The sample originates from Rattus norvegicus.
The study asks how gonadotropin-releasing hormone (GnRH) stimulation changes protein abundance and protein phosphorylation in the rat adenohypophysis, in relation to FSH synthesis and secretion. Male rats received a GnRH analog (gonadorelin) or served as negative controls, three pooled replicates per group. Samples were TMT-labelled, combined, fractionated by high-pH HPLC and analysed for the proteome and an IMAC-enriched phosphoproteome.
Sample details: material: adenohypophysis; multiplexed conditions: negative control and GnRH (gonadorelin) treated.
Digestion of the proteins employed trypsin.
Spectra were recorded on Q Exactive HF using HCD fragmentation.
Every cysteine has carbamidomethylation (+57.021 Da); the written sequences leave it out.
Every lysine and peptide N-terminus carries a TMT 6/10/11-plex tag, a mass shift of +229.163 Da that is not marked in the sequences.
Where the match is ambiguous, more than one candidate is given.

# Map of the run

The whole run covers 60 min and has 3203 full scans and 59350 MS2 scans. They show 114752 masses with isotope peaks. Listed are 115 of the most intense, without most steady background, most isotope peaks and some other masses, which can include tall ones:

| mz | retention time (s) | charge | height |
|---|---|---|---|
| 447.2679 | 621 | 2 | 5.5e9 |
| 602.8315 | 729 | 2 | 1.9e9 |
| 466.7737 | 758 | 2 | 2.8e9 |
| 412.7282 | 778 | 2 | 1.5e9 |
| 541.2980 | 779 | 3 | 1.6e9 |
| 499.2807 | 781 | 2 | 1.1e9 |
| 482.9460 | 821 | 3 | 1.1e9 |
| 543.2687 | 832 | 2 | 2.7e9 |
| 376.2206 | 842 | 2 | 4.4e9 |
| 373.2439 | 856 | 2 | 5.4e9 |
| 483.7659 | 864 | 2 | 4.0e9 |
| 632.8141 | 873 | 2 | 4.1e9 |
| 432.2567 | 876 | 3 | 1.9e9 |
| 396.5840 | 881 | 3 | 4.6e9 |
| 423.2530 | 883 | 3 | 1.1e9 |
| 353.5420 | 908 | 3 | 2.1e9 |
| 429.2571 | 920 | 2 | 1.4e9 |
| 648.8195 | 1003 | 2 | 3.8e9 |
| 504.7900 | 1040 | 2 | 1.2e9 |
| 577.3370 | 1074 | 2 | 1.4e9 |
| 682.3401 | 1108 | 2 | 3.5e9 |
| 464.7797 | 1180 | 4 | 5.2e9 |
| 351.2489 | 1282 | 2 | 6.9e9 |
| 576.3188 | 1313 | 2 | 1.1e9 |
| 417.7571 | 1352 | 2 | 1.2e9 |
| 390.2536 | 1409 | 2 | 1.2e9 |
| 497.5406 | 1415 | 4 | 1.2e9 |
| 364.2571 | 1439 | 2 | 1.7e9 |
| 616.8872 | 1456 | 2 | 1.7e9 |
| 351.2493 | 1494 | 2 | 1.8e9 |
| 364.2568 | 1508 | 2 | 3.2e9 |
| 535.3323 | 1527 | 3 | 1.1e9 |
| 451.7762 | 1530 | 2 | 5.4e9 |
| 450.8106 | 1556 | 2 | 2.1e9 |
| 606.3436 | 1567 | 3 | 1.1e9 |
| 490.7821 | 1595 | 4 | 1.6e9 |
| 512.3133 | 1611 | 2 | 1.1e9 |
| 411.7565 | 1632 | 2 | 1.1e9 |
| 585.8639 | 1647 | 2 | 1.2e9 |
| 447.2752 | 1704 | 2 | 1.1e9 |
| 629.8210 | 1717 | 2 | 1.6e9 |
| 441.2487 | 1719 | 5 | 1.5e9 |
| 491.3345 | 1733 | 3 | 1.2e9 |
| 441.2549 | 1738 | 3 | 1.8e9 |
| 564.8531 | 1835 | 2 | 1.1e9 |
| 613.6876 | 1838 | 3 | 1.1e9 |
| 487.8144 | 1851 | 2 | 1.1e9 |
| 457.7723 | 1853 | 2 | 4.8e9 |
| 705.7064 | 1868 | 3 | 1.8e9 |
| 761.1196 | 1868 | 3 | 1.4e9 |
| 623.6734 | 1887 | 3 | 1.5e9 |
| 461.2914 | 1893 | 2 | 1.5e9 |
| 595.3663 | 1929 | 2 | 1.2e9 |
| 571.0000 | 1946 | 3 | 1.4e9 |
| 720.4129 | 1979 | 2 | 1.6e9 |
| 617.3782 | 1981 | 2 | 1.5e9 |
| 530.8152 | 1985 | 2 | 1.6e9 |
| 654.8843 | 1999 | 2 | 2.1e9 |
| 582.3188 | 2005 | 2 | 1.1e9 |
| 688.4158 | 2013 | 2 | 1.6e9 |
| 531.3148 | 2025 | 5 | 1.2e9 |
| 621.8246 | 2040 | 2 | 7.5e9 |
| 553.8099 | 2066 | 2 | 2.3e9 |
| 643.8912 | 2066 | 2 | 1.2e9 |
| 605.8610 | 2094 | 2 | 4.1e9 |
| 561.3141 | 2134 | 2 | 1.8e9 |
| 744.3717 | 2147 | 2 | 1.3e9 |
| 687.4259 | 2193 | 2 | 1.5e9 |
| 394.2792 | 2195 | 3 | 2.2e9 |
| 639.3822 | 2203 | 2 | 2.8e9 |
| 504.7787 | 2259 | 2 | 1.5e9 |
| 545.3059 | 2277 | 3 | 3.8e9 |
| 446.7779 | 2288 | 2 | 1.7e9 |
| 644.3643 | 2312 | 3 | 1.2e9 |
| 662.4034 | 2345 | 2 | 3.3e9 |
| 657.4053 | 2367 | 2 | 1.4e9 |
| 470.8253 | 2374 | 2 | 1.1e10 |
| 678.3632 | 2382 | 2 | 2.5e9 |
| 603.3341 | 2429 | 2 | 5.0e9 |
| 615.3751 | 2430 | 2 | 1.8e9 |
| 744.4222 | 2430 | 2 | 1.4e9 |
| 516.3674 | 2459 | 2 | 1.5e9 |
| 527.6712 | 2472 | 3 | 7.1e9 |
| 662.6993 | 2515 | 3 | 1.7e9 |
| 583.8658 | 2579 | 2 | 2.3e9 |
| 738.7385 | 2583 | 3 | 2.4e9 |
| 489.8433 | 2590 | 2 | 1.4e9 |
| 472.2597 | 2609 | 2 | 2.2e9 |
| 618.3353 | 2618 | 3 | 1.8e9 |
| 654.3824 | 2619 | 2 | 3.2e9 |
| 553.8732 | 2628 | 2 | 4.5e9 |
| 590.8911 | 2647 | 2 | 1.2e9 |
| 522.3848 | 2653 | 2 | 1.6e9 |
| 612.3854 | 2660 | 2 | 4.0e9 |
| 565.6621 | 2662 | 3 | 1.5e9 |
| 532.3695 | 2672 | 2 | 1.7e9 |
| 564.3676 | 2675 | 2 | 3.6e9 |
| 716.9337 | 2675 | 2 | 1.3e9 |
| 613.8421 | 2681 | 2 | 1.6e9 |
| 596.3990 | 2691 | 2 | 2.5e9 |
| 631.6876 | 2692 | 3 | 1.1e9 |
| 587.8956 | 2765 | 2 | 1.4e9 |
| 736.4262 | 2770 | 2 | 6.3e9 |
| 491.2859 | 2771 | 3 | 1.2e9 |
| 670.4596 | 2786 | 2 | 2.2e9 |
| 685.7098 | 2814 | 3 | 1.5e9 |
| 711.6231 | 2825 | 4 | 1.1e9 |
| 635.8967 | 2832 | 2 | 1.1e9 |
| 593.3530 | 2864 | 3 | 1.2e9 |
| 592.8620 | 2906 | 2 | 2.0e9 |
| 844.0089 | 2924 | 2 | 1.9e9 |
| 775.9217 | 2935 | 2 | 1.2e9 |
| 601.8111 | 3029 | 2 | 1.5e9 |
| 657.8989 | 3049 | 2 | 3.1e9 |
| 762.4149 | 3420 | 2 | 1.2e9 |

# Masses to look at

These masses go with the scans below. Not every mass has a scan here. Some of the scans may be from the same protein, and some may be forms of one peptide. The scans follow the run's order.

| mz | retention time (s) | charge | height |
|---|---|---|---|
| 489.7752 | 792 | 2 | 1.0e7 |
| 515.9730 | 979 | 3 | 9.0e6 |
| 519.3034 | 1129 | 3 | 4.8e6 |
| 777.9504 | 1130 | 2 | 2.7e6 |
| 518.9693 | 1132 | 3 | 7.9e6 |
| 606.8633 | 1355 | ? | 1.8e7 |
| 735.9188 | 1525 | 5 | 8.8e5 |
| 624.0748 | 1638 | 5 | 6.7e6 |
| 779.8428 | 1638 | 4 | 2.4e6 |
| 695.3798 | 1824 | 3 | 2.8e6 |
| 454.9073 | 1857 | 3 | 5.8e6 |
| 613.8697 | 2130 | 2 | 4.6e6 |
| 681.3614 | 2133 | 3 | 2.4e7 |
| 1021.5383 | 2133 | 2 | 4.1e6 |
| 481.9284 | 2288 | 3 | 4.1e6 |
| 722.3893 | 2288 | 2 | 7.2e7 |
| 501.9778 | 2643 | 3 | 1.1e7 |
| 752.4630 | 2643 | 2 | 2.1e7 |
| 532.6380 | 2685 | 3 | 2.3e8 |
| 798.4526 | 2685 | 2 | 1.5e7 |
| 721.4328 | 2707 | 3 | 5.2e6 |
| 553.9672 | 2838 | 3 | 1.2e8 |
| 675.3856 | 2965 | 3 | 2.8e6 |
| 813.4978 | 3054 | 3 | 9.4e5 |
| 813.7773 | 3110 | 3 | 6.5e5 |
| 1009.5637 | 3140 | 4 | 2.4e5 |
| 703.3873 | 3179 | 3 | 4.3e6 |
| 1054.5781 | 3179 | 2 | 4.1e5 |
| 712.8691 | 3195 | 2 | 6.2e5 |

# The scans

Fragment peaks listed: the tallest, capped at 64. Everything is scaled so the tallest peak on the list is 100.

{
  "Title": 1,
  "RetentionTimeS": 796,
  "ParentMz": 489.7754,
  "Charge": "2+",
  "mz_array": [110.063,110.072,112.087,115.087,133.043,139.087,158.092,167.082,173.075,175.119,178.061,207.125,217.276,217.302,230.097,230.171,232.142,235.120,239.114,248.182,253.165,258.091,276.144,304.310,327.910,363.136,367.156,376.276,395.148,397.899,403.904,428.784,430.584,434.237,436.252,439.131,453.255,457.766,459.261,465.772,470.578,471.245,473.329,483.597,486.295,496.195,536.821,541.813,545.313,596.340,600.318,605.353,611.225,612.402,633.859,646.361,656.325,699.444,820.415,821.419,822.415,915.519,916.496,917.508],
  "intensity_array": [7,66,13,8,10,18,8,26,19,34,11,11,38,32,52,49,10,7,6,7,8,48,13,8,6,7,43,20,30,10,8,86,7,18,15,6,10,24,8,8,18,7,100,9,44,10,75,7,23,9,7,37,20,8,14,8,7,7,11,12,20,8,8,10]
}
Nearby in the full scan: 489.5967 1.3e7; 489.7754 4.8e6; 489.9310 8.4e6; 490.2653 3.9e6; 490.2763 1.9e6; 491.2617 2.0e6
Proposed sequence: LSDTASR
P(correct): 30%
From: Laminin subunit beta-1 (Lamb1, A0A8I5ZQ25), if the peptide is right
Explained peaks:
112.087	imm. R-NH3
158.092	y1-NH3
175.119	y1
230.171	tag ion
434.237	y4
545.313	b3
646.361	b4

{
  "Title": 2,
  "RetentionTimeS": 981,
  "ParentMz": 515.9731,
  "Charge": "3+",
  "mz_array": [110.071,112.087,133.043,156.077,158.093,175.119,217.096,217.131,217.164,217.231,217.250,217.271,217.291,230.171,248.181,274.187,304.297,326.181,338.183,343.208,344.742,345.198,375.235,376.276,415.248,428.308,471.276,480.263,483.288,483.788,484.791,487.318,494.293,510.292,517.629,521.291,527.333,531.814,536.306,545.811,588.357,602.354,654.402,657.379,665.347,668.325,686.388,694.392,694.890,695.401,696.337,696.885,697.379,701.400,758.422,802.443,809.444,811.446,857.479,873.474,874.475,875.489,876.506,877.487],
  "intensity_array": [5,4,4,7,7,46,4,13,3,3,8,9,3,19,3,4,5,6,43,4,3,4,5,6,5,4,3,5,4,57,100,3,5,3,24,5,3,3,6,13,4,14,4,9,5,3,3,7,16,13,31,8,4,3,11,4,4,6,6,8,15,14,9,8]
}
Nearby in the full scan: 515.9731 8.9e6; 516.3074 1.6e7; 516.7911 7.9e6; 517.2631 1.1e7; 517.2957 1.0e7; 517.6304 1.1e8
Proposed sequence: EKESSAIPAR
P(correct): 98%
From: GRIP1-associated protein 1 (Gripap1, Q9JHZ4)
Explained peaks:
112.087	imm. R-NH3
158.093	y1-NH3
175.119	y1
230.171	tag ion
326.181	y3-NH3
343.208	y3
510.292	b5(2+)
527.333	y5
545.811	b6(2+)
602.354	b7(2+)
701.400	y7

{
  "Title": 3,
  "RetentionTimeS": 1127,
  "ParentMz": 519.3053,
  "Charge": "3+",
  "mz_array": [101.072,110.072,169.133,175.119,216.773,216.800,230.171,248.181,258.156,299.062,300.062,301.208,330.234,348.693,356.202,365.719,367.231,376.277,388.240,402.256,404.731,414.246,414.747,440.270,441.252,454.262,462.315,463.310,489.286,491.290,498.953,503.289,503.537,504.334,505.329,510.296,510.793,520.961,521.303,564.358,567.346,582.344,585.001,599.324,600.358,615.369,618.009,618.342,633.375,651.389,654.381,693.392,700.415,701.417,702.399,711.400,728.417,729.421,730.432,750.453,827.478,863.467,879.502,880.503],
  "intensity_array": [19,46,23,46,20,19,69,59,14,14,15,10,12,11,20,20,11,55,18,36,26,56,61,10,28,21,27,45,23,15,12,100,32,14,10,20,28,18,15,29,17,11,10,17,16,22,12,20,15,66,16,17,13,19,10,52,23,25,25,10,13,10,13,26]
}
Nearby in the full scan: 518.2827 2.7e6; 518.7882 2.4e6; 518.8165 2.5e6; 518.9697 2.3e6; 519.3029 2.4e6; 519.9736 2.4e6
Proposed sequence: TAPTQPPEQK as its M+1 isotope
P(correct): 98%
From: SR-related and CTD-associated factor 4 (Scaf4, Q63627)
Explained peaks:
101.072	imm. Q
230.171	tag ion
365.719	y4(2+)
376.277	y1
402.256	b2
414.246	y5(2+)
414.747	y5(2+) M+1
504.334	y2
582.344	b4-H2O
600.358	b4
615.369	y3-H2O
633.375	y3
728.417	b5
729.421	b5 M+1
730.432	y4
827.478	y5

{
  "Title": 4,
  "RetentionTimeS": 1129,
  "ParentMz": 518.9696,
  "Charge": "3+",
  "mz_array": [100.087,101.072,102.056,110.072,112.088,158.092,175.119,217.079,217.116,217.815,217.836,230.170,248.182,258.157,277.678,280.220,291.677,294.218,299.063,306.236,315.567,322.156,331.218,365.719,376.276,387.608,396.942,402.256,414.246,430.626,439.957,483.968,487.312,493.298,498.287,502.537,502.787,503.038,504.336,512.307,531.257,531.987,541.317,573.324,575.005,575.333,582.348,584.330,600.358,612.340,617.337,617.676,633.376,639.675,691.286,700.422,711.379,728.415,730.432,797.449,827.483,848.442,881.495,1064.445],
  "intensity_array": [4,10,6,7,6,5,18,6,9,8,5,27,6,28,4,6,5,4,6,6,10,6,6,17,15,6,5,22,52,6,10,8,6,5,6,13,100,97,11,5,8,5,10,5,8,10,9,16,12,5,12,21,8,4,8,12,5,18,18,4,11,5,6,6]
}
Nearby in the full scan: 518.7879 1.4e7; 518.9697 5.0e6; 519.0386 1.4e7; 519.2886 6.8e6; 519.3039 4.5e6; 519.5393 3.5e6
Proposed sequence: TAPTQPPEQK
P(correct): 99%
From: SR-related and CTD-associated factor 4 (Scaf4, Q63627)
Explained peaks:
101.072	imm. Q
102.056	imm. E
230.170	tag ion
331.218	b1
365.719	y4(2+)
376.276	y1
402.256	b2
414.246	y5(2+)
487.312	y2-NH3
504.336	y2
582.348	b4-H2O
600.358	b4
633.376	y3
700.422	a5
728.415	b5
730.432	y4
827.483	y5

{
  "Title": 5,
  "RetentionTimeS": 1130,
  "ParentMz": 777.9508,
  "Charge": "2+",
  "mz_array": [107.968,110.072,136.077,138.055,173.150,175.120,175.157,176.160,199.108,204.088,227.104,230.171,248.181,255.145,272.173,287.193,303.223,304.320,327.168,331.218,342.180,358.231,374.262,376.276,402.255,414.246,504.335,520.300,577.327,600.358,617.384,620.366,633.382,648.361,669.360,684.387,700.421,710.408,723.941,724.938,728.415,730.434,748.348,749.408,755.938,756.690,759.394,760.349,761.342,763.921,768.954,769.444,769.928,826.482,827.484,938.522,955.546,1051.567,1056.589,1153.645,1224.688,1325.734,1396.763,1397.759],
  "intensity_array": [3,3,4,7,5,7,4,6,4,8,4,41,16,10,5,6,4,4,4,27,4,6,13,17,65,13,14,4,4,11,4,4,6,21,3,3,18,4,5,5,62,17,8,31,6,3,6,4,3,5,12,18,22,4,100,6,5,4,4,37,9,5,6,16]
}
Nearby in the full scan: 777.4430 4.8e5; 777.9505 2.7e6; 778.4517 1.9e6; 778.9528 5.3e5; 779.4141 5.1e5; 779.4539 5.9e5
Same neutral mass as scan 4, at another charge and at about the same time. Recurring here: scan 4's b4, b5, y1, y2, y3, y4, y5 and y5(2+).
Proposed sequence: TAPTQPPEQK
P(correct): 99%
From: SR-related and CTD-associated factor 4 (Scaf4, Q63627)
Explained peaks:
199.108	int. PT
227.104	int. PE
230.171	tag ion
303.223	a1
327.168	int. PTQ
331.218	b1
374.262	a2
376.276	y1
402.255	b2
414.246	y5(2+)
504.335	y2
577.327	y8(2+)
600.358	b4
633.382	y3
700.421	a5
710.408	b5-H2O
728.415	b5
730.434	y4
768.954	precursor-H2O(2+)
769.444	precursor-NH3(2+)
827.484	y5
938.522	y6-NH3
955.546	y6
1051.567	b8
1056.589	y7
1153.645	y8
1224.688	y9

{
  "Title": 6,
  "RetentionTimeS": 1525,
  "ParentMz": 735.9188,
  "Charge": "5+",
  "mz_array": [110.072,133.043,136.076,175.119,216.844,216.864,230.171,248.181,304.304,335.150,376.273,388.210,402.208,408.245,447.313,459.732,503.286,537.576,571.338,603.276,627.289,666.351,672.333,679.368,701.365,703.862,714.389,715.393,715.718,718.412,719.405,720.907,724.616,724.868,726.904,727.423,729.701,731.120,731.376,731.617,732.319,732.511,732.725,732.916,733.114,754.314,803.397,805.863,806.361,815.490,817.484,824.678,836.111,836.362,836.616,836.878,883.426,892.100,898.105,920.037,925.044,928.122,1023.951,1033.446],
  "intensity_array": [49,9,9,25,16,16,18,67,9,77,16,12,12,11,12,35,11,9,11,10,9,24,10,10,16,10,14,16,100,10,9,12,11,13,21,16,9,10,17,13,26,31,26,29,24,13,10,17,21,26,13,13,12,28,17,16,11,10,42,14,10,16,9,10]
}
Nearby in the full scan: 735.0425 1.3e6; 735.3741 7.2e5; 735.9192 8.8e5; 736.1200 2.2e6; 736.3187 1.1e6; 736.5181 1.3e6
Proposed sequence: CLYHTEGDHCQFCQHGYYGDALRQDCR
P(correct): 90%
From: Laminin subunit beta-1 (Lamb1, A0A8I5ZQ25)
Explained peaks:
110.072	imm. H
133.043	imm. C(cam)
136.076	imm. Y
175.119	y1
230.171	tag ion
335.150	y2
402.208	b4(2+)
459.732	y7(2+)
503.286	b2
537.576	y13(3+)
603.276	b8(2+)
627.289	y10(2+)
666.351	b3
732.319	precursor-H2O(5+)
732.511	precursor-NH3(5+)
805.863	y13(2+)
806.361	y13(2+) M+1
920.037	b20(3+)

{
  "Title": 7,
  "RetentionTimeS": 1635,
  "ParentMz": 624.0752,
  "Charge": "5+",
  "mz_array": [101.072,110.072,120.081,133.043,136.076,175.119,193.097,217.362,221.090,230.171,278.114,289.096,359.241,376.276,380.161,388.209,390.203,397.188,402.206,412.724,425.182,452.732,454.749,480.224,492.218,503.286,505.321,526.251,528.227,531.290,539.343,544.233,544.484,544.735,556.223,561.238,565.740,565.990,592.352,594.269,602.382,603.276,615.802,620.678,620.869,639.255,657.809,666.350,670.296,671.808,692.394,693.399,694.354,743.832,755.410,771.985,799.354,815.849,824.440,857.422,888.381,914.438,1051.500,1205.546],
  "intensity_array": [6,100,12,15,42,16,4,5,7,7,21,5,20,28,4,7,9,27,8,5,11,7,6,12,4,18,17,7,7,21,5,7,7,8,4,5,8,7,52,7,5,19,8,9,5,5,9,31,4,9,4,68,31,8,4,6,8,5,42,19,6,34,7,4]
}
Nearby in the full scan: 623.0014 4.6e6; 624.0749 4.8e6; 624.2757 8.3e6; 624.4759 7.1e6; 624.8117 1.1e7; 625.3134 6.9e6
Relative to scan 6, this peptide measures about 559.22 Da lighter. The peaks in common include that scan's b2, b3, b4(2+), b8(2+) and y1. Moved by the same mass, divided by the ion's charge: scan 6's y13(2+) to 526.251 (y9(2+) here).
Proposed sequence: CLYHTEGDHCQFCQHGYYGDALR
P(correct): 99%
From: Laminin subunit beta-1 (Lamb1, A0A8I5ZQ25)
Explained peaks:
101.072	imm. Q
110.072	imm. H
120.081	imm. F
133.043	imm. C(cam)
136.076	imm. Y
175.119	y1
193.097	int. GY-CO
221.090	int. GY
230.171	tag ion
289.096	int. CQ
359.241	y3
390.203	b1
402.206	b4(2+)
452.732	b5(2+)
503.286	b2
526.251	y9(2+)
531.290	y5
544.233	b11(3+)
594.269	b8-H2O(2+)
603.276	b8(2+)
666.350	b3
670.296	y11(2+)
671.808	b9(2+)
694.354	y6
743.832	y12(2+)
771.985	y19(3+)
799.354	y13-NH3(2+)
815.849	b11(2+)
857.422	y7
914.438	y8
1051.500	y9
1205.546	b8

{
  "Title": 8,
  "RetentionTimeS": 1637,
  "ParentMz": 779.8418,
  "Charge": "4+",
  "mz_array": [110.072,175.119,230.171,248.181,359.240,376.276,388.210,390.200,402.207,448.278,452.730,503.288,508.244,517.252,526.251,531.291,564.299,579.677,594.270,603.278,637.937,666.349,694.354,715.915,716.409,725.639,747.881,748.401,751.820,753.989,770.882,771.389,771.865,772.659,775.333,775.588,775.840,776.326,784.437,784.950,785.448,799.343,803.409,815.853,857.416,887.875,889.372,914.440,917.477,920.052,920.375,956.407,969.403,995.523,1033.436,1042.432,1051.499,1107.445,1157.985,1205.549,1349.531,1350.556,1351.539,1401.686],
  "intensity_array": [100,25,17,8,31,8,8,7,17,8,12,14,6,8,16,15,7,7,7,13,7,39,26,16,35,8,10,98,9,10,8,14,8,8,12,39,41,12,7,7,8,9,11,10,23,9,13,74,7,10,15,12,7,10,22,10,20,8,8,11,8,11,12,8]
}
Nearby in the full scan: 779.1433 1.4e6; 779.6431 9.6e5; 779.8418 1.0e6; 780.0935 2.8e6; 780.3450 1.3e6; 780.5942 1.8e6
The same neutral mass as scan 7, at another charge and at about the same time. Shared peaks include that scan's y1, y3, y5, y6, y7, y8, y9 and y9(2+).
Proposed sequence: CLYHTEGDHCQFCQHGYYGDALR
P(correct): 99%
From: Laminin subunit beta-1 (Lamb1, A0A8I5ZQ25)
Explained peaks:
110.072	imm. H
175.119	y1
230.171	tag ion
359.240	y3
390.200	b1
402.207	b4(2+)
452.730	b5(2+)
503.288	b2
508.244	b6-H2O(2+)
517.252	b6(2+)
526.251	y9(2+)
531.291	y5
594.270	b8-H2O(2+)
603.278	b8(2+)
637.937	y15(3+)
666.349	b3
694.354	y6
751.820	b10(2+)
753.989	b16(3+)
775.333	precursor-H2O(4+)
775.588	precursor-NH3(4+)
775.840	precursor-NH3(4+) M+1
799.343	y13-NH3(2+)
803.409	b4
815.853	b11(2+)
857.416	y7
887.875	y14(2+)
914.440	y8
920.052	b20(3+)
956.407	y15(2+)
969.403	b13(2+)
1033.436	b14(2+)
1042.432	y17(2+)
1051.499	y9
1205.549	b8

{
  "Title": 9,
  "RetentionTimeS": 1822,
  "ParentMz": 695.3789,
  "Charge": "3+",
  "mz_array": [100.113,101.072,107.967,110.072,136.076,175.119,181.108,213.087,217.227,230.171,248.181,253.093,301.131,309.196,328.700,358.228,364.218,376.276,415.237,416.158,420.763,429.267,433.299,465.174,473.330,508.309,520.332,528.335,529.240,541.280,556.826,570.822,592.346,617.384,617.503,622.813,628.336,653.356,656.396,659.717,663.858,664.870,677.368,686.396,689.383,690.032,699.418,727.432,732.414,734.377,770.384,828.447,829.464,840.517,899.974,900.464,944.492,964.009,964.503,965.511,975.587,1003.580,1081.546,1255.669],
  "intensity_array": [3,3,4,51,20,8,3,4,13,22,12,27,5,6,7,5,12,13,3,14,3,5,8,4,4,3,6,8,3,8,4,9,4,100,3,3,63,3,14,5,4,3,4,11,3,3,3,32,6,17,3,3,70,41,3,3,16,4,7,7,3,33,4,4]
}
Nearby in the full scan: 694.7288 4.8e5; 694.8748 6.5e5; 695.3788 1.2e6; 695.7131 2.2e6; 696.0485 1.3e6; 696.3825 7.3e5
Proposed sequence: QAVQALYHDPDPSGK
P(correct): 99%
From: Transportin 3 (Tnpo3, D4AAM0)
Explained peaks:
101.072	imm. Q
110.072	imm. H
136.076	imm. Y
213.087	int. DP
230.171	tag ion
253.093	int. HD
301.131	int. YH
309.196	y4(2+)
358.228	b1
376.276	y1
415.237	y6(2+)
416.158	int. YHD
429.267	b2
433.299	y2
465.174	int. HDPD
520.332	y3
528.335	b3
529.240	int. LYHD
541.280	y8(2+)
570.822	b8(2+)
617.384	y4
622.813	y9(2+)
628.336	b9(2+)
656.396	b4
689.383	precursor-H2O(3+)
727.432	b5
732.414	y5
734.377	b11(2+)
770.384	y12-NH3(2+)
829.464	y6
840.517	b6
944.492	y7
975.587	a7
1003.580	b7
1081.546	y8
1255.669	b9

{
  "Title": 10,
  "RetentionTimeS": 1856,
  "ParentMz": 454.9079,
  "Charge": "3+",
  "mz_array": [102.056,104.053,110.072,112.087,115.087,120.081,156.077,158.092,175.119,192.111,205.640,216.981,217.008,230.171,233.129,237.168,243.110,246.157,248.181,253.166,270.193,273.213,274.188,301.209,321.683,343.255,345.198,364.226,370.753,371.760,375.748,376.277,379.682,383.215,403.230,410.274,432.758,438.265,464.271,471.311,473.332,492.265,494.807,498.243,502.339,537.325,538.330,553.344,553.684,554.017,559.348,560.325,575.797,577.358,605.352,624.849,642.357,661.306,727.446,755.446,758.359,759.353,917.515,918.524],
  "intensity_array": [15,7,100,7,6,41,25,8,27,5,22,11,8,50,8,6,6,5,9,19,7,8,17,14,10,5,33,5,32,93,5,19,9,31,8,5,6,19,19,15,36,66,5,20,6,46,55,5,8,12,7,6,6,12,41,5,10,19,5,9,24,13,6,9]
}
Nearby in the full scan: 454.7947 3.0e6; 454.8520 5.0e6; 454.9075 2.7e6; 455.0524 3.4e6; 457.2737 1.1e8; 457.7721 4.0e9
Proposed sequence: DFLPYDHAR
P(correct): 99%
From: Receptor-type tyrosine-protein phosphatase-like N (Ptprn, Q63259)
Explained peaks:
110.072	imm. H
112.087	imm. R-NH3
120.081	imm. F
158.092	y1-NH3
175.119	y1
192.111	y3(2+)
230.171	tag ion
246.157	y2
345.198	b1
379.682	y6(2+)
383.215	y3
464.271	a2
492.265	b2
498.243	y4
577.358	a3
605.352	b3
661.306	y5
758.359	y6

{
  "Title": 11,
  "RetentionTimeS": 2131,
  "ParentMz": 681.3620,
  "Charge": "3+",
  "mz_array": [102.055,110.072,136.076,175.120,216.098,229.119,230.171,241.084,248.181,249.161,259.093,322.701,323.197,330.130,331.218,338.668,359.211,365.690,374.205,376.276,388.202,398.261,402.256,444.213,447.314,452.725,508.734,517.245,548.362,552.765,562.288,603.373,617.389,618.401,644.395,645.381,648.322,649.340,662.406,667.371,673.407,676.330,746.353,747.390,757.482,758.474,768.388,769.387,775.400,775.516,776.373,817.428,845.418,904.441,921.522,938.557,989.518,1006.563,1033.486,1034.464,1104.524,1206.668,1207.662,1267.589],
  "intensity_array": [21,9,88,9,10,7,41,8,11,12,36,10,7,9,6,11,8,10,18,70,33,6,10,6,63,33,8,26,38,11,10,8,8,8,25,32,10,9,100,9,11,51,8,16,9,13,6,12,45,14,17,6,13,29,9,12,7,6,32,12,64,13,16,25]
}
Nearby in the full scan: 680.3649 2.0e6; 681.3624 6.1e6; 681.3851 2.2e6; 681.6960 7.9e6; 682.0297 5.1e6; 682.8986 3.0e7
Proposed sequence: TACNVEEAYINTAK
P(correct): 99%
From: a variant or close relative of Ras-related protein Rab-2A (Rab2a, P05712)
Explained peaks:
102.055	imm. E
136.076	imm. Y
216.098	int. NT
229.119	int. VE
230.171	tag ion
241.084	int. EE-H2O
259.093	int. EE
322.701	y4-H2O(2+)
323.197	y4-NH3(2+)
330.130	int. EEA
331.218	b1
376.276	y1
402.256	b2
447.314	y2
548.362	y3
562.288	b3
644.395	y4-H2O
645.381	y4-NH3
662.406	y4
676.330	b4
757.482	y5-H2O
775.400	b5
904.441	b6
921.522	y6-NH3
938.557	y6
1033.486	b7
1104.524	b8
1267.589	b9

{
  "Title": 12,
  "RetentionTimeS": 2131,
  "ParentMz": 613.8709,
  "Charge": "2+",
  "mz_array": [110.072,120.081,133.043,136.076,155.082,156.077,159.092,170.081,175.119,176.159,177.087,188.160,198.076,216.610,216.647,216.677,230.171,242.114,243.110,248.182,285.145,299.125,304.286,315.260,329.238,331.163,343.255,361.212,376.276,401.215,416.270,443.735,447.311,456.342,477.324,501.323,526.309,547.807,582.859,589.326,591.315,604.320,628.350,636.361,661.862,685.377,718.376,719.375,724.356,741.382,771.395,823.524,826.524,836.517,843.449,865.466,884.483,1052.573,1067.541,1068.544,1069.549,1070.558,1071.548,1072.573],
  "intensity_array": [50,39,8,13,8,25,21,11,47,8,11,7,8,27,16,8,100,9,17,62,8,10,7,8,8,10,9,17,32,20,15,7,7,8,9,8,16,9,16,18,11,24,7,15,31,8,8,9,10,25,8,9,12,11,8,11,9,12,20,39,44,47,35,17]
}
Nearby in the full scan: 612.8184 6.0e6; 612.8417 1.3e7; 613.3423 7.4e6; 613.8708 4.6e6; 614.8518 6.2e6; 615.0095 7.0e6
Proposed sequence: LLIQEPER
P(correct): 25%
From: Coiled-coil and C2 domain containing 2A (Cc2d2a, A0A0G2K9D9), if the peptide is right
Explained peaks:
175.119	y1
230.171	tag ion
315.260	a1
343.255	b1
401.215	y3
456.342	b2
771.395	y6
826.524	b5
884.483	y7

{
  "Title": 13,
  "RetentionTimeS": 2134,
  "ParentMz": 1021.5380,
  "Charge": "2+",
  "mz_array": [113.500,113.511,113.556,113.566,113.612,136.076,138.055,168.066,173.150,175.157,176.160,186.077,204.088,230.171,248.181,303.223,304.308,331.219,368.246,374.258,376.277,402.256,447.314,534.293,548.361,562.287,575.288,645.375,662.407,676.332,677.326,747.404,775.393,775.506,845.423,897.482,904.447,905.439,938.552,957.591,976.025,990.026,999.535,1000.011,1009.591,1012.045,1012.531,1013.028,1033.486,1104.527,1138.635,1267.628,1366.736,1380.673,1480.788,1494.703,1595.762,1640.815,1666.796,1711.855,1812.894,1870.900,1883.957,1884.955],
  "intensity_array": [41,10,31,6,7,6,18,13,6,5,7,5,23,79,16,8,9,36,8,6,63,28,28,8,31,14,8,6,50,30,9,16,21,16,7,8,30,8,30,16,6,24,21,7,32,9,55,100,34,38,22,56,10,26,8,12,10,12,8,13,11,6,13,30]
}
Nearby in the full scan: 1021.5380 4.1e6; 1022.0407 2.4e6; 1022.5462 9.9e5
The same neutral mass as scan 11, at another charge and at about the same time. The peaks in common include that scan's b6, b7, b8, y1, y2, y3, y4 and y6.
Proposed sequence: TACNVEEAYINTAK
P(correct): 99%
From: a variant or close relative of Ras-related protein Rab-2A (Rab2a, P05712)
Explained peaks:
136.076	imm. Y
230.171	tag ion
303.223	a1
331.219	b1
374.258	a2
376.277	y1
402.256	b2
447.314	y2
534.293	a3
548.361	y3
562.287	b3
645.375	y4-NH3
662.407	y4
676.332	b4
747.404	a5
775.393	b5
904.447	b6
938.552	y6
1009.591	y7
1012.531	precursor-H2O(2+)
1013.028	precursor-NH3(2+)
1033.486	b7
1104.527	b8
1138.635	y8
1366.736	y10
1380.673	b10
1480.788	y11
1494.703	b11
1595.762	b12
1640.815	y12
1666.796	b13
1711.855	y13

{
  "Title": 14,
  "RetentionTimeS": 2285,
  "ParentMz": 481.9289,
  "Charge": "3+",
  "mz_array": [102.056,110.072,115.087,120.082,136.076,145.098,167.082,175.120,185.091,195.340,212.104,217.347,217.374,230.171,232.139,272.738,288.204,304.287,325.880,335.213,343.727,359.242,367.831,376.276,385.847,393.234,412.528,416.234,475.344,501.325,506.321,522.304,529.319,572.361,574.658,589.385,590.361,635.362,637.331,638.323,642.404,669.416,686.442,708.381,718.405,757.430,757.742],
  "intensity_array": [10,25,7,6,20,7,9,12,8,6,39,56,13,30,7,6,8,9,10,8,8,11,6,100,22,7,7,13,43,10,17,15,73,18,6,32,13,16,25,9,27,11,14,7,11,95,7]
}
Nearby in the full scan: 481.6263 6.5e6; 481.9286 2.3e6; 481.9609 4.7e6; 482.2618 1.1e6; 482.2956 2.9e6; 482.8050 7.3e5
Proposed sequence: YLETADYAIR
P(correct): 99%
From: AP-2 complex subunit alpha (Ap2a1, A0A8I6A4J2)
Explained peaks:
102.056	imm. E
136.076	imm. Y
175.120	y1
230.171	tag ion
288.204	y2
359.242	y3
393.234	b1
506.321	b2
522.304	y4
635.362	b3
637.331	y5
718.405	b4-H2O

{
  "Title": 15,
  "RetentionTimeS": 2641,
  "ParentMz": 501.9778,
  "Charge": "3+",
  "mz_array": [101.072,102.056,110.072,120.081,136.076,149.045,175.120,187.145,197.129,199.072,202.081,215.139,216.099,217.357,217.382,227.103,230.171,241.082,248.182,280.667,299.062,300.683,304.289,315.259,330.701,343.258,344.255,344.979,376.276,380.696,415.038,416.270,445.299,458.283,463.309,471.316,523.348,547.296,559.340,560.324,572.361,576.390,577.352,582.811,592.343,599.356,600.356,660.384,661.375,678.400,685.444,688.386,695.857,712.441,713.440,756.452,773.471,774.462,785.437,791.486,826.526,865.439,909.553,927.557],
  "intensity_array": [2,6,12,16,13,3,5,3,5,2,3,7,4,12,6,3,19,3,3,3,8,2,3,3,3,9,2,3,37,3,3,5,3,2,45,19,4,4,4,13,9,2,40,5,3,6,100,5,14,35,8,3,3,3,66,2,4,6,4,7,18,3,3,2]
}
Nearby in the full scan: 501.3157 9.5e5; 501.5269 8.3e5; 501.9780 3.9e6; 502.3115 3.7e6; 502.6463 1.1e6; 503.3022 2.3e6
Proposed sequence: LQEILTNSK
P(correct): 99%
From: GRIP1-associated protein 1 (Gripap1, Q9JHZ4)
Explained peaks:
101.072	imm. Q
102.056	imm. E
187.145	int. LT-CO
197.129	int. LT-H2O
202.081	int. NS
215.139	int. LT
216.099	int. TN
230.171	tag ion
280.667	y3-NH3(2+)
315.259	a1
330.701	y4-H2O(2+)
343.258	b1
376.276	y1
445.299	y2-H2O
463.309	y2
471.316	b2
559.340	y3-H2O
560.324	y3-NH3
572.361	a3
577.352	y3
600.356	b3
660.384	y4-H2O
661.375	y4-NH3
678.400	y4
685.444	a4
713.440	b4
773.471	y5-H2O
774.462	y5-NH3
791.486	y5
826.526	b5

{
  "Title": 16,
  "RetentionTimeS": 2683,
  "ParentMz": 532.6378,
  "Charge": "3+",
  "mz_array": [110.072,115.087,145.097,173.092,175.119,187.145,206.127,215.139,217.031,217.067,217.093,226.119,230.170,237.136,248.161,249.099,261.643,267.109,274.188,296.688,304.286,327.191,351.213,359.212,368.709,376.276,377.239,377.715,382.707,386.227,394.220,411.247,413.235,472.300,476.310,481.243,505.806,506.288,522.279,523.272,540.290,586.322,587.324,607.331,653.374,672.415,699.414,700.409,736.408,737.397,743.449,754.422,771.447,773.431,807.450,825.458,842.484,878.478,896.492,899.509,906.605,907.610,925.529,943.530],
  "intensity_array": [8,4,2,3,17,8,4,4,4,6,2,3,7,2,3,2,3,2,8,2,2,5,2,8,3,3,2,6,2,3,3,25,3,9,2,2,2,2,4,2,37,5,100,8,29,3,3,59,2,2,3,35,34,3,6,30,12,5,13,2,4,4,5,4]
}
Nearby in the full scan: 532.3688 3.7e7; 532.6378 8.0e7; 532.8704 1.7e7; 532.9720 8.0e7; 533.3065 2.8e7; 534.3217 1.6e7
Proposed sequence: EIDIAATLEHVR
P(correct): 99%
From: Receptor-type tyrosine-protein phosphatase-like N (Ptprn, Q63259)
Explained peaks:
110.072	imm. H
145.097	int. AT-CO
173.092	int. AT
175.119	y1
187.145	int. TL-CO
206.127	y3(2+)
215.139	int. TL
230.170	tag ion
237.136	int. HV
249.099	int. EH-H2O
261.643	y4-H2O(2+)
267.109	int. EH
274.188	y2
327.191	y5(2+)
359.212	b1
368.709	y6-H2O(2+)
377.715	y6(2+)
394.220	y3-NH3
411.247	y3
413.235	y7(2+)
472.300	b2
481.243	int. TLEH
522.279	y4-H2O
540.290	y4
587.324	b3
653.374	y5
672.415	a4
700.409	b4
736.408	y6-H2O
737.397	y6-NH3
743.449	a5
754.422	y6
771.447	b5
807.450	y7-H2O
825.458	y7
842.484	b6
878.478	y8-H2O
896.492	y8
925.529	b7-H2O
943.530	b7

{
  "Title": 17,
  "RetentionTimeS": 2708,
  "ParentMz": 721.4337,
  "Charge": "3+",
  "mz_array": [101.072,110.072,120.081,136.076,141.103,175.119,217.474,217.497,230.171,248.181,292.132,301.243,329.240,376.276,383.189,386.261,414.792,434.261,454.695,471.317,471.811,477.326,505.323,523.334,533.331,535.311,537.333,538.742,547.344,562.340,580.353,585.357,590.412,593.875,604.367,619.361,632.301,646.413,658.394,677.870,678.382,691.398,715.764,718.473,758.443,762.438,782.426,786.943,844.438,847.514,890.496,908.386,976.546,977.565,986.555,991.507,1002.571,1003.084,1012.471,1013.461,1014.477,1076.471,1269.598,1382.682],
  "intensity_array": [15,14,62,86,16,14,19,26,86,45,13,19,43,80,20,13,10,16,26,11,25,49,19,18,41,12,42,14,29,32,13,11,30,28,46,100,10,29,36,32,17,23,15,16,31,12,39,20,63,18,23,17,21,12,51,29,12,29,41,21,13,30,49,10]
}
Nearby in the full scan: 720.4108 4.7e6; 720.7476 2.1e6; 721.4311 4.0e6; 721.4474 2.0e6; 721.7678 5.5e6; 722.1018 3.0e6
Proposed sequence: KLQNMLEEQLTK
P(correct): 99%
From: GRIP1-associated protein 1 (Gripap1, Q9JHZ4)
Explained peaks:
101.072	imm. Q
230.171	tag ion
376.276	y1
414.792	b3(2+)
471.811	b4(2+)
477.326	y2
537.333	b5(2+)
585.357	b6-NH3(2+)
590.412	y3
593.875	b6(2+)
658.394	b7(2+)
715.764	precursor-NH3(3+)
718.473	y4
786.943	b9(2+)
847.514	y5
976.546	y6
Probably co-isolated: IQNSGDFYDLYGGEK (3+), giving b2 471.317, y2 505.323, y3 562.340, y4 619.361, y5 782.426, b6 844.438, b7 991.507, b9 1269.598, b10 1382.682

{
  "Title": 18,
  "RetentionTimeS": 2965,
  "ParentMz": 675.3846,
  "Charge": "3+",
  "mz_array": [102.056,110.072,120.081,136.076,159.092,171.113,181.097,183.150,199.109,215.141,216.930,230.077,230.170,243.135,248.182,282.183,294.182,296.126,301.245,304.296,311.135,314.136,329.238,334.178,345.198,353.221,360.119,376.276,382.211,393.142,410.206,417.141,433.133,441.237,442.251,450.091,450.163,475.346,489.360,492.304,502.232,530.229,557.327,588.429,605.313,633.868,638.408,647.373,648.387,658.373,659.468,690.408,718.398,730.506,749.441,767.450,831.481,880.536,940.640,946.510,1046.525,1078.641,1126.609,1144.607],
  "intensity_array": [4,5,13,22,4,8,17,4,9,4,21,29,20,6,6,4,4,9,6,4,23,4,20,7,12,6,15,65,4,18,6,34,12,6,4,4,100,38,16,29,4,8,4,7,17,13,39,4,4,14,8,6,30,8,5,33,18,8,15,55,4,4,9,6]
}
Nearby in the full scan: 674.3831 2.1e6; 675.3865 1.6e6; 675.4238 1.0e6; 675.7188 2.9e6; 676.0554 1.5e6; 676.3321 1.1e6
Proposed sequence: DPYLLDPTLEYVK
P(correct): 99%
From: Breast cancer anti-estrogen resistance protein 3 homolog (Bcar3, D3ZAZ5)
Explained peaks:
102.056	imm. E
136.076	imm. Y
230.170	tag ion
296.126	int. DPT-H2O
314.136	int. DPT
345.198	b1
376.276	y1
441.237	int. PTLE
442.251	b2
475.346	y2
605.313	b3
638.408	y3
690.408	a4
718.398	b4
749.441	y4-H2O
767.450	y4
831.481	b5
880.536	y5
946.510	b6
1078.641	y7
1126.609	b8-H2O
1144.607	b8

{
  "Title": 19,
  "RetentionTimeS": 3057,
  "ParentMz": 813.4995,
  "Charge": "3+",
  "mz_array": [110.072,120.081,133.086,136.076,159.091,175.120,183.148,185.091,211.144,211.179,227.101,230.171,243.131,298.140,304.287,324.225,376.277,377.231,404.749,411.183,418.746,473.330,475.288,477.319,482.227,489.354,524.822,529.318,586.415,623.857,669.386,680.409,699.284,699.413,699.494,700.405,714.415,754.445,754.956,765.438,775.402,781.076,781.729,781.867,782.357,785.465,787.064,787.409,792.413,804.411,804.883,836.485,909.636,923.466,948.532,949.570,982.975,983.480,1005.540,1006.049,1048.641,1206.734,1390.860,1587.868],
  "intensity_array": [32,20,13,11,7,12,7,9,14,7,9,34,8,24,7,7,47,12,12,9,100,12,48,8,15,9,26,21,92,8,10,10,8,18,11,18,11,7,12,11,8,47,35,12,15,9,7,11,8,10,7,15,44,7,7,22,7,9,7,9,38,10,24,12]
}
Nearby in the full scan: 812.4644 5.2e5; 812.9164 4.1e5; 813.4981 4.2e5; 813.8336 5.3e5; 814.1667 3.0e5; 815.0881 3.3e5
Proposed sequence: LAN[Deamidated]GLHLVPSPEAPILPLK
P(correct): 95%
From: SAM and SH3 domain containing 1 (Sash1, A0A8I6GLI1)
Explained peaks:
110.072	imm. H
183.148	int. PI-CO
185.091	int. PS
211.144	int. PI
230.171	tag ion
298.140	int. PEA
376.277	y1
418.746	b6(2+)
475.288	b7(2+)
482.227	int. PSPEA
489.354	y2
524.822	b8(2+)
529.318	b3
586.415	y3
699.413	y18(3+)
699.494	y4
765.438	b13(2+)
836.485	b6
909.636	y6
949.570	b7
1048.641	b8
1390.860	y11

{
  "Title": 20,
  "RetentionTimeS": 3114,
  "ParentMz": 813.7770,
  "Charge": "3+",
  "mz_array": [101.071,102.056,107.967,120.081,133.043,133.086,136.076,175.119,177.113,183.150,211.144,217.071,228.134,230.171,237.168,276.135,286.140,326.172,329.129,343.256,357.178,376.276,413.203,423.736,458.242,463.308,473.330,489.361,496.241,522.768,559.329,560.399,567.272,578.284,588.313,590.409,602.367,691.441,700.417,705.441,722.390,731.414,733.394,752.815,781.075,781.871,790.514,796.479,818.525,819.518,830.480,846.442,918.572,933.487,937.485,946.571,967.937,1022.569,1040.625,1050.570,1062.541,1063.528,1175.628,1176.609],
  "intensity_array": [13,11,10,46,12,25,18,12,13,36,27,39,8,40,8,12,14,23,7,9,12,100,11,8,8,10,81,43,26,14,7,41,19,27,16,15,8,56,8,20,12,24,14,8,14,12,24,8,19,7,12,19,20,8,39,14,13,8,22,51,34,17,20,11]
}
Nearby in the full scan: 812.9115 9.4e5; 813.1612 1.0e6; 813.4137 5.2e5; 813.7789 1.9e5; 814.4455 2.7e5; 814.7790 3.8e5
Proposed sequence: ITECLSELCSVQVMALK
P(correct): 99%
From: Transportin 3 (Tnpo3, D4AAM0)
Explained peaks:
101.071	imm. Q
102.056	imm. E
133.043	imm. C(cam)
230.171	tag ion
343.256	b1
376.276	y1
458.242	int. VQVM
489.361	y2
560.399	y3
691.441	y4
790.514	y5
918.572	y6
933.487	b6
1062.541	b7
1175.628	b8

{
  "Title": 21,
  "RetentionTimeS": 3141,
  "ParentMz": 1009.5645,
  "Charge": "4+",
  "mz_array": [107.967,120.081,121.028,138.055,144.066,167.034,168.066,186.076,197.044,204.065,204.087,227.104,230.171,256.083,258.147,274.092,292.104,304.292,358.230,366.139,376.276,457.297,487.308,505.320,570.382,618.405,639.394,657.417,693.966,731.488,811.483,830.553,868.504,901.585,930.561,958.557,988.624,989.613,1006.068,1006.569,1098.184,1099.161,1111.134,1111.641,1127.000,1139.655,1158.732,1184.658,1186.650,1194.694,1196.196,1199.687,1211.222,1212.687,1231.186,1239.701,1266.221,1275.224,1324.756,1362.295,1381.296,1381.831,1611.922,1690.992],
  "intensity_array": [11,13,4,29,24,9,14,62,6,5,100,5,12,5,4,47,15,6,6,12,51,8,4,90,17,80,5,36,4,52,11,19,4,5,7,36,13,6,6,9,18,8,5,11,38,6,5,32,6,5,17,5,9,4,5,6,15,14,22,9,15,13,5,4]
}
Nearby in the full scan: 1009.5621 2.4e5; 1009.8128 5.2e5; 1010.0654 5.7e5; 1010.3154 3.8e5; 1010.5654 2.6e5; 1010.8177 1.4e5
Proposed sequence: QVLSPGFPEPPKTSSPLGISAVLLEK with O-linked sugar of composition HexNAc1Hex1NeuAc1 (+656.228 Da); the site is not settled
P(correct): 90%
From: Receptor-type tyrosine-protein phosphatase-like N (Ptprn, Q63259)
Explained peaks:
120.081	imm. F
138.055	oxonium HexNAc fragment
144.066	oxonium HexNAc fragment
168.066	oxonium HexNAc-2H2O
186.076	oxonium HexNAc-H2O
204.087	oxonium HexNAc
227.104	int. PE
230.171	tag ion
258.147	int. GIS
274.092	oxonium NeuAc-H2O
292.104	oxonium NeuAc
358.230	b1
366.139	oxonium HexHexNAc
376.276	y1
457.297	b2
487.308	y2-H2O
505.320	y2
570.382	b3
618.405	y3
639.394	b4-H2O
657.417	b4
731.488	y4
811.483	b6
830.553	y5
868.504	b12(2+)
901.585	y6
930.561	a7
958.557	b7
988.624	y7
1006.068	b15(2+)
1006.569	b15(2+) M+1
1098.184	y17(2+)
1111.134	b17(2+)
1111.641	b17(2+) M+1
1127.000	Y0(3+)
1139.655	b18(2+)
1158.732	y9
1184.658	b9
1194.694	Y1(3+)
1196.196	b19(2+)
1211.222	y19(2+)
1231.186	b20-NH3(2+)
1239.701	b20(2+)
1266.221	b21-H2O(2+)
1275.224	b21(2+)
1324.756	b22(2+)
1381.296	b23(2+)

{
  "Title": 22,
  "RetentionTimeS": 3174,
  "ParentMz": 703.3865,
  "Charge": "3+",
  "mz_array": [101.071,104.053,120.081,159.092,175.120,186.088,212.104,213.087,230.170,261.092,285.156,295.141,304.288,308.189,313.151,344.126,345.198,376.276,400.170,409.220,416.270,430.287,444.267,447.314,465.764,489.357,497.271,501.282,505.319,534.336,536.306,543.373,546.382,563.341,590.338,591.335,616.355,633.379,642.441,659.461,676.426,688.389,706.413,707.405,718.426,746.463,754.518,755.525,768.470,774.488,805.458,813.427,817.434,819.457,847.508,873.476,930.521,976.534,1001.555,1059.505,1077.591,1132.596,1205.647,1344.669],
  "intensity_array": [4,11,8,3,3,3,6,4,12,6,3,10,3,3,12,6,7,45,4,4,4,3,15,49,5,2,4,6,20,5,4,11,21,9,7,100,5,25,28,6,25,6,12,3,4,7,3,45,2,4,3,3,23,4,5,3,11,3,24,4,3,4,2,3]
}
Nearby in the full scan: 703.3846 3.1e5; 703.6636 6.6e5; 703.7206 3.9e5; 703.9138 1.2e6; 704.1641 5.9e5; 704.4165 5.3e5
Proposed sequence: VMLDELAMETLQEK
P(correct): 99%
From: GRIP1-associated protein 1 (Gripap1, Q9JHZ4)
Explained peaks:
101.071	imm. Q
104.053	imm. M
230.170	tag ion
308.189	y3-H2O(2+)
376.276	y1
505.319	y2
616.355	y3-NH3
633.379	y3
688.389	b4
746.463	y4
817.434	b5
847.508	y5
930.521	b6
1001.555	b7
1132.596	b8
1344.669	b10-H2O
Probably co-isolated: SLLVIPNTLAVNAAQDSTDLVAK (4+), giving b2 430.287, y2 447.314, b3 543.373, y3 546.382, b4 642.441, y4 659.461, b5 755.525, y5 774.488

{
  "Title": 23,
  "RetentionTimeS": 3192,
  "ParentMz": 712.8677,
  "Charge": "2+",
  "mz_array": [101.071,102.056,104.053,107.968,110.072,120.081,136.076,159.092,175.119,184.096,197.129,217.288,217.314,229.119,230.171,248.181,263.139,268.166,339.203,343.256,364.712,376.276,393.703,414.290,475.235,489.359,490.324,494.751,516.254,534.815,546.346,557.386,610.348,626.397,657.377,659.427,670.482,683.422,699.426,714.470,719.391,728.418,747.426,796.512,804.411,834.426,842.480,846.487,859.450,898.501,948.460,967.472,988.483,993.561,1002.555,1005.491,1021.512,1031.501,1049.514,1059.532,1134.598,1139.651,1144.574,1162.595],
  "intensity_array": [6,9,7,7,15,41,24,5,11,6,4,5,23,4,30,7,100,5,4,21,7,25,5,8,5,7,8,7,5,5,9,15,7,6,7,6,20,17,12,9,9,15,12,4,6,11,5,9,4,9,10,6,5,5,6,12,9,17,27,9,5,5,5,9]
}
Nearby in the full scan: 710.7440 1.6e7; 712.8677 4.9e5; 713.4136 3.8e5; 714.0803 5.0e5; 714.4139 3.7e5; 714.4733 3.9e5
Proposed sequence: LFNDDNTIPF
P(correct): 99%
From: S1 RNA-binding domain-containing protein 1 (Srbd1, D4A9B0)
Explained peaks:
120.081	imm. F
230.171	tag ion
263.139	y2
343.256	b1
490.324	b2
719.391	b4
834.426	b5
948.460	b6
1021.512	a7
1031.501	b7-H2O
1049.514	b7
1134.598	a8
1144.574	b8-H2O
1162.595	b8

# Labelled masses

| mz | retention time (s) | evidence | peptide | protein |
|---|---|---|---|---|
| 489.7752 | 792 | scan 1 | LSDTASR (only a guess) | Lamb1, if the peptide is right |
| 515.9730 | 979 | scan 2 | EKESSAIPAR | Gripap1 |
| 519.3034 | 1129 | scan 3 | TAPTQPPEQK as its M+1 isotope | Scaf4 |
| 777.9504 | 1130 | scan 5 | TAPTQPPEQK | Scaf4 |
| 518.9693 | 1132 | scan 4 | TAPTQPPEQK | Scaf4 |
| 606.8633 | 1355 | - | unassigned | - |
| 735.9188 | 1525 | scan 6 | CLYHTEGDHCQFCQHGYYGDALRQDCR | Lamb1 |
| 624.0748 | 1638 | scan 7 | CLYHTEGDHCQFCQHGYYGDALR | Lamb1 |
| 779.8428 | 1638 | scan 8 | CLYHTEGDHCQFCQHGYYGDALR | Lamb1 |
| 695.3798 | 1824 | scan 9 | QAVQALYHDPDPSGK | Tnpo3 |
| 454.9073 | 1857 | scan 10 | DFLPYDHAR | Ptprn |
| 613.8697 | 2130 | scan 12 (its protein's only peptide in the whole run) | LLIQEPER (only a guess) | Cc2d2a, if the peptide is right (rests on one peptide) |
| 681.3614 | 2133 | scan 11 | TACNVEEAYINTAK | a variant or close relative of Rab2a |
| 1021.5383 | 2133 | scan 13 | TACNVEEAYINTAK | a variant or close relative of Rab2a |
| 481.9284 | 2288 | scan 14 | YLETADYAIR | Ap2a1 |
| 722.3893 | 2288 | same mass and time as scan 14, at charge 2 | YLETADYAIR | Ap2a1 |
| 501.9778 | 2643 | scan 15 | LQEILTNSK | Gripap1 |
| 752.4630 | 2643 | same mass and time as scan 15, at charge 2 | LQEILTNSK | Gripap1 |
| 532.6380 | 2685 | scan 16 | EIDIAATLEHVR | Ptprn |
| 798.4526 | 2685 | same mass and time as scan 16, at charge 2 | EIDIAATLEHVR | Ptprn |
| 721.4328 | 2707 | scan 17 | KLQNMLEEQLTK | Gripap1 |
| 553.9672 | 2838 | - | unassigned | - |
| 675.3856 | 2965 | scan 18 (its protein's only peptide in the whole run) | DPYLLDPTLEYVK | Bcar3 (rests on one peptide) |
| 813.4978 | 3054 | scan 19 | LAN[Deamidated]GLHLVPSPEAPILPLK | Sash1 |
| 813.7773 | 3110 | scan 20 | ITECLSELCSVQVMALK | Tnpo3 |
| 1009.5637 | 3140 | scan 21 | QVLSPGFPEPPKTSSPLGISAVLLEK plus O-linked sugar of composition HexNAc1Hex1NeuAc1 (+656.228 Da), site not determined | Ptprn |
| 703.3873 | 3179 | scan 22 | VMLDELAMETLQEK | Gripap1 |
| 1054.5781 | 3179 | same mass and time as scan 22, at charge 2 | VMLDELAMETLQEK | Gripap1 |
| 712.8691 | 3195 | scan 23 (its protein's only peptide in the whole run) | LFNDDNTIPF | Srbd1 (rests on one peptide) |

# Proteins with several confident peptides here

- Scans 2, 15, 17 and 22: 4 peptides of GRIP1-associated protein 1 (Gripap1, Q9JHZ4). These scans cover residues 427-440, 628-636, 674-683 and 790-801 of its 837 residues.
- Scans 6, 7 and 8: 2 peptides of Laminin subunit beta-1 (Lamb1, A0A8I5ZQ25). These scans cover residues 1048-1074 of its 1834 residues. Scan 1 may belong here too.
- Scans 9 and 20: 2 peptides of Transportin 3 (Tnpo3, D4AAM0). These scans cover residues 13-27 and 577-593 of its 923 residues.
- Scans 10, 16 and 21: 3 peptides of Receptor-type tyrosine-protein phosphatase-like N (Ptprn, Q63259). These scans cover residues 426-451, 746-754 and 939-950 of its 983 residues.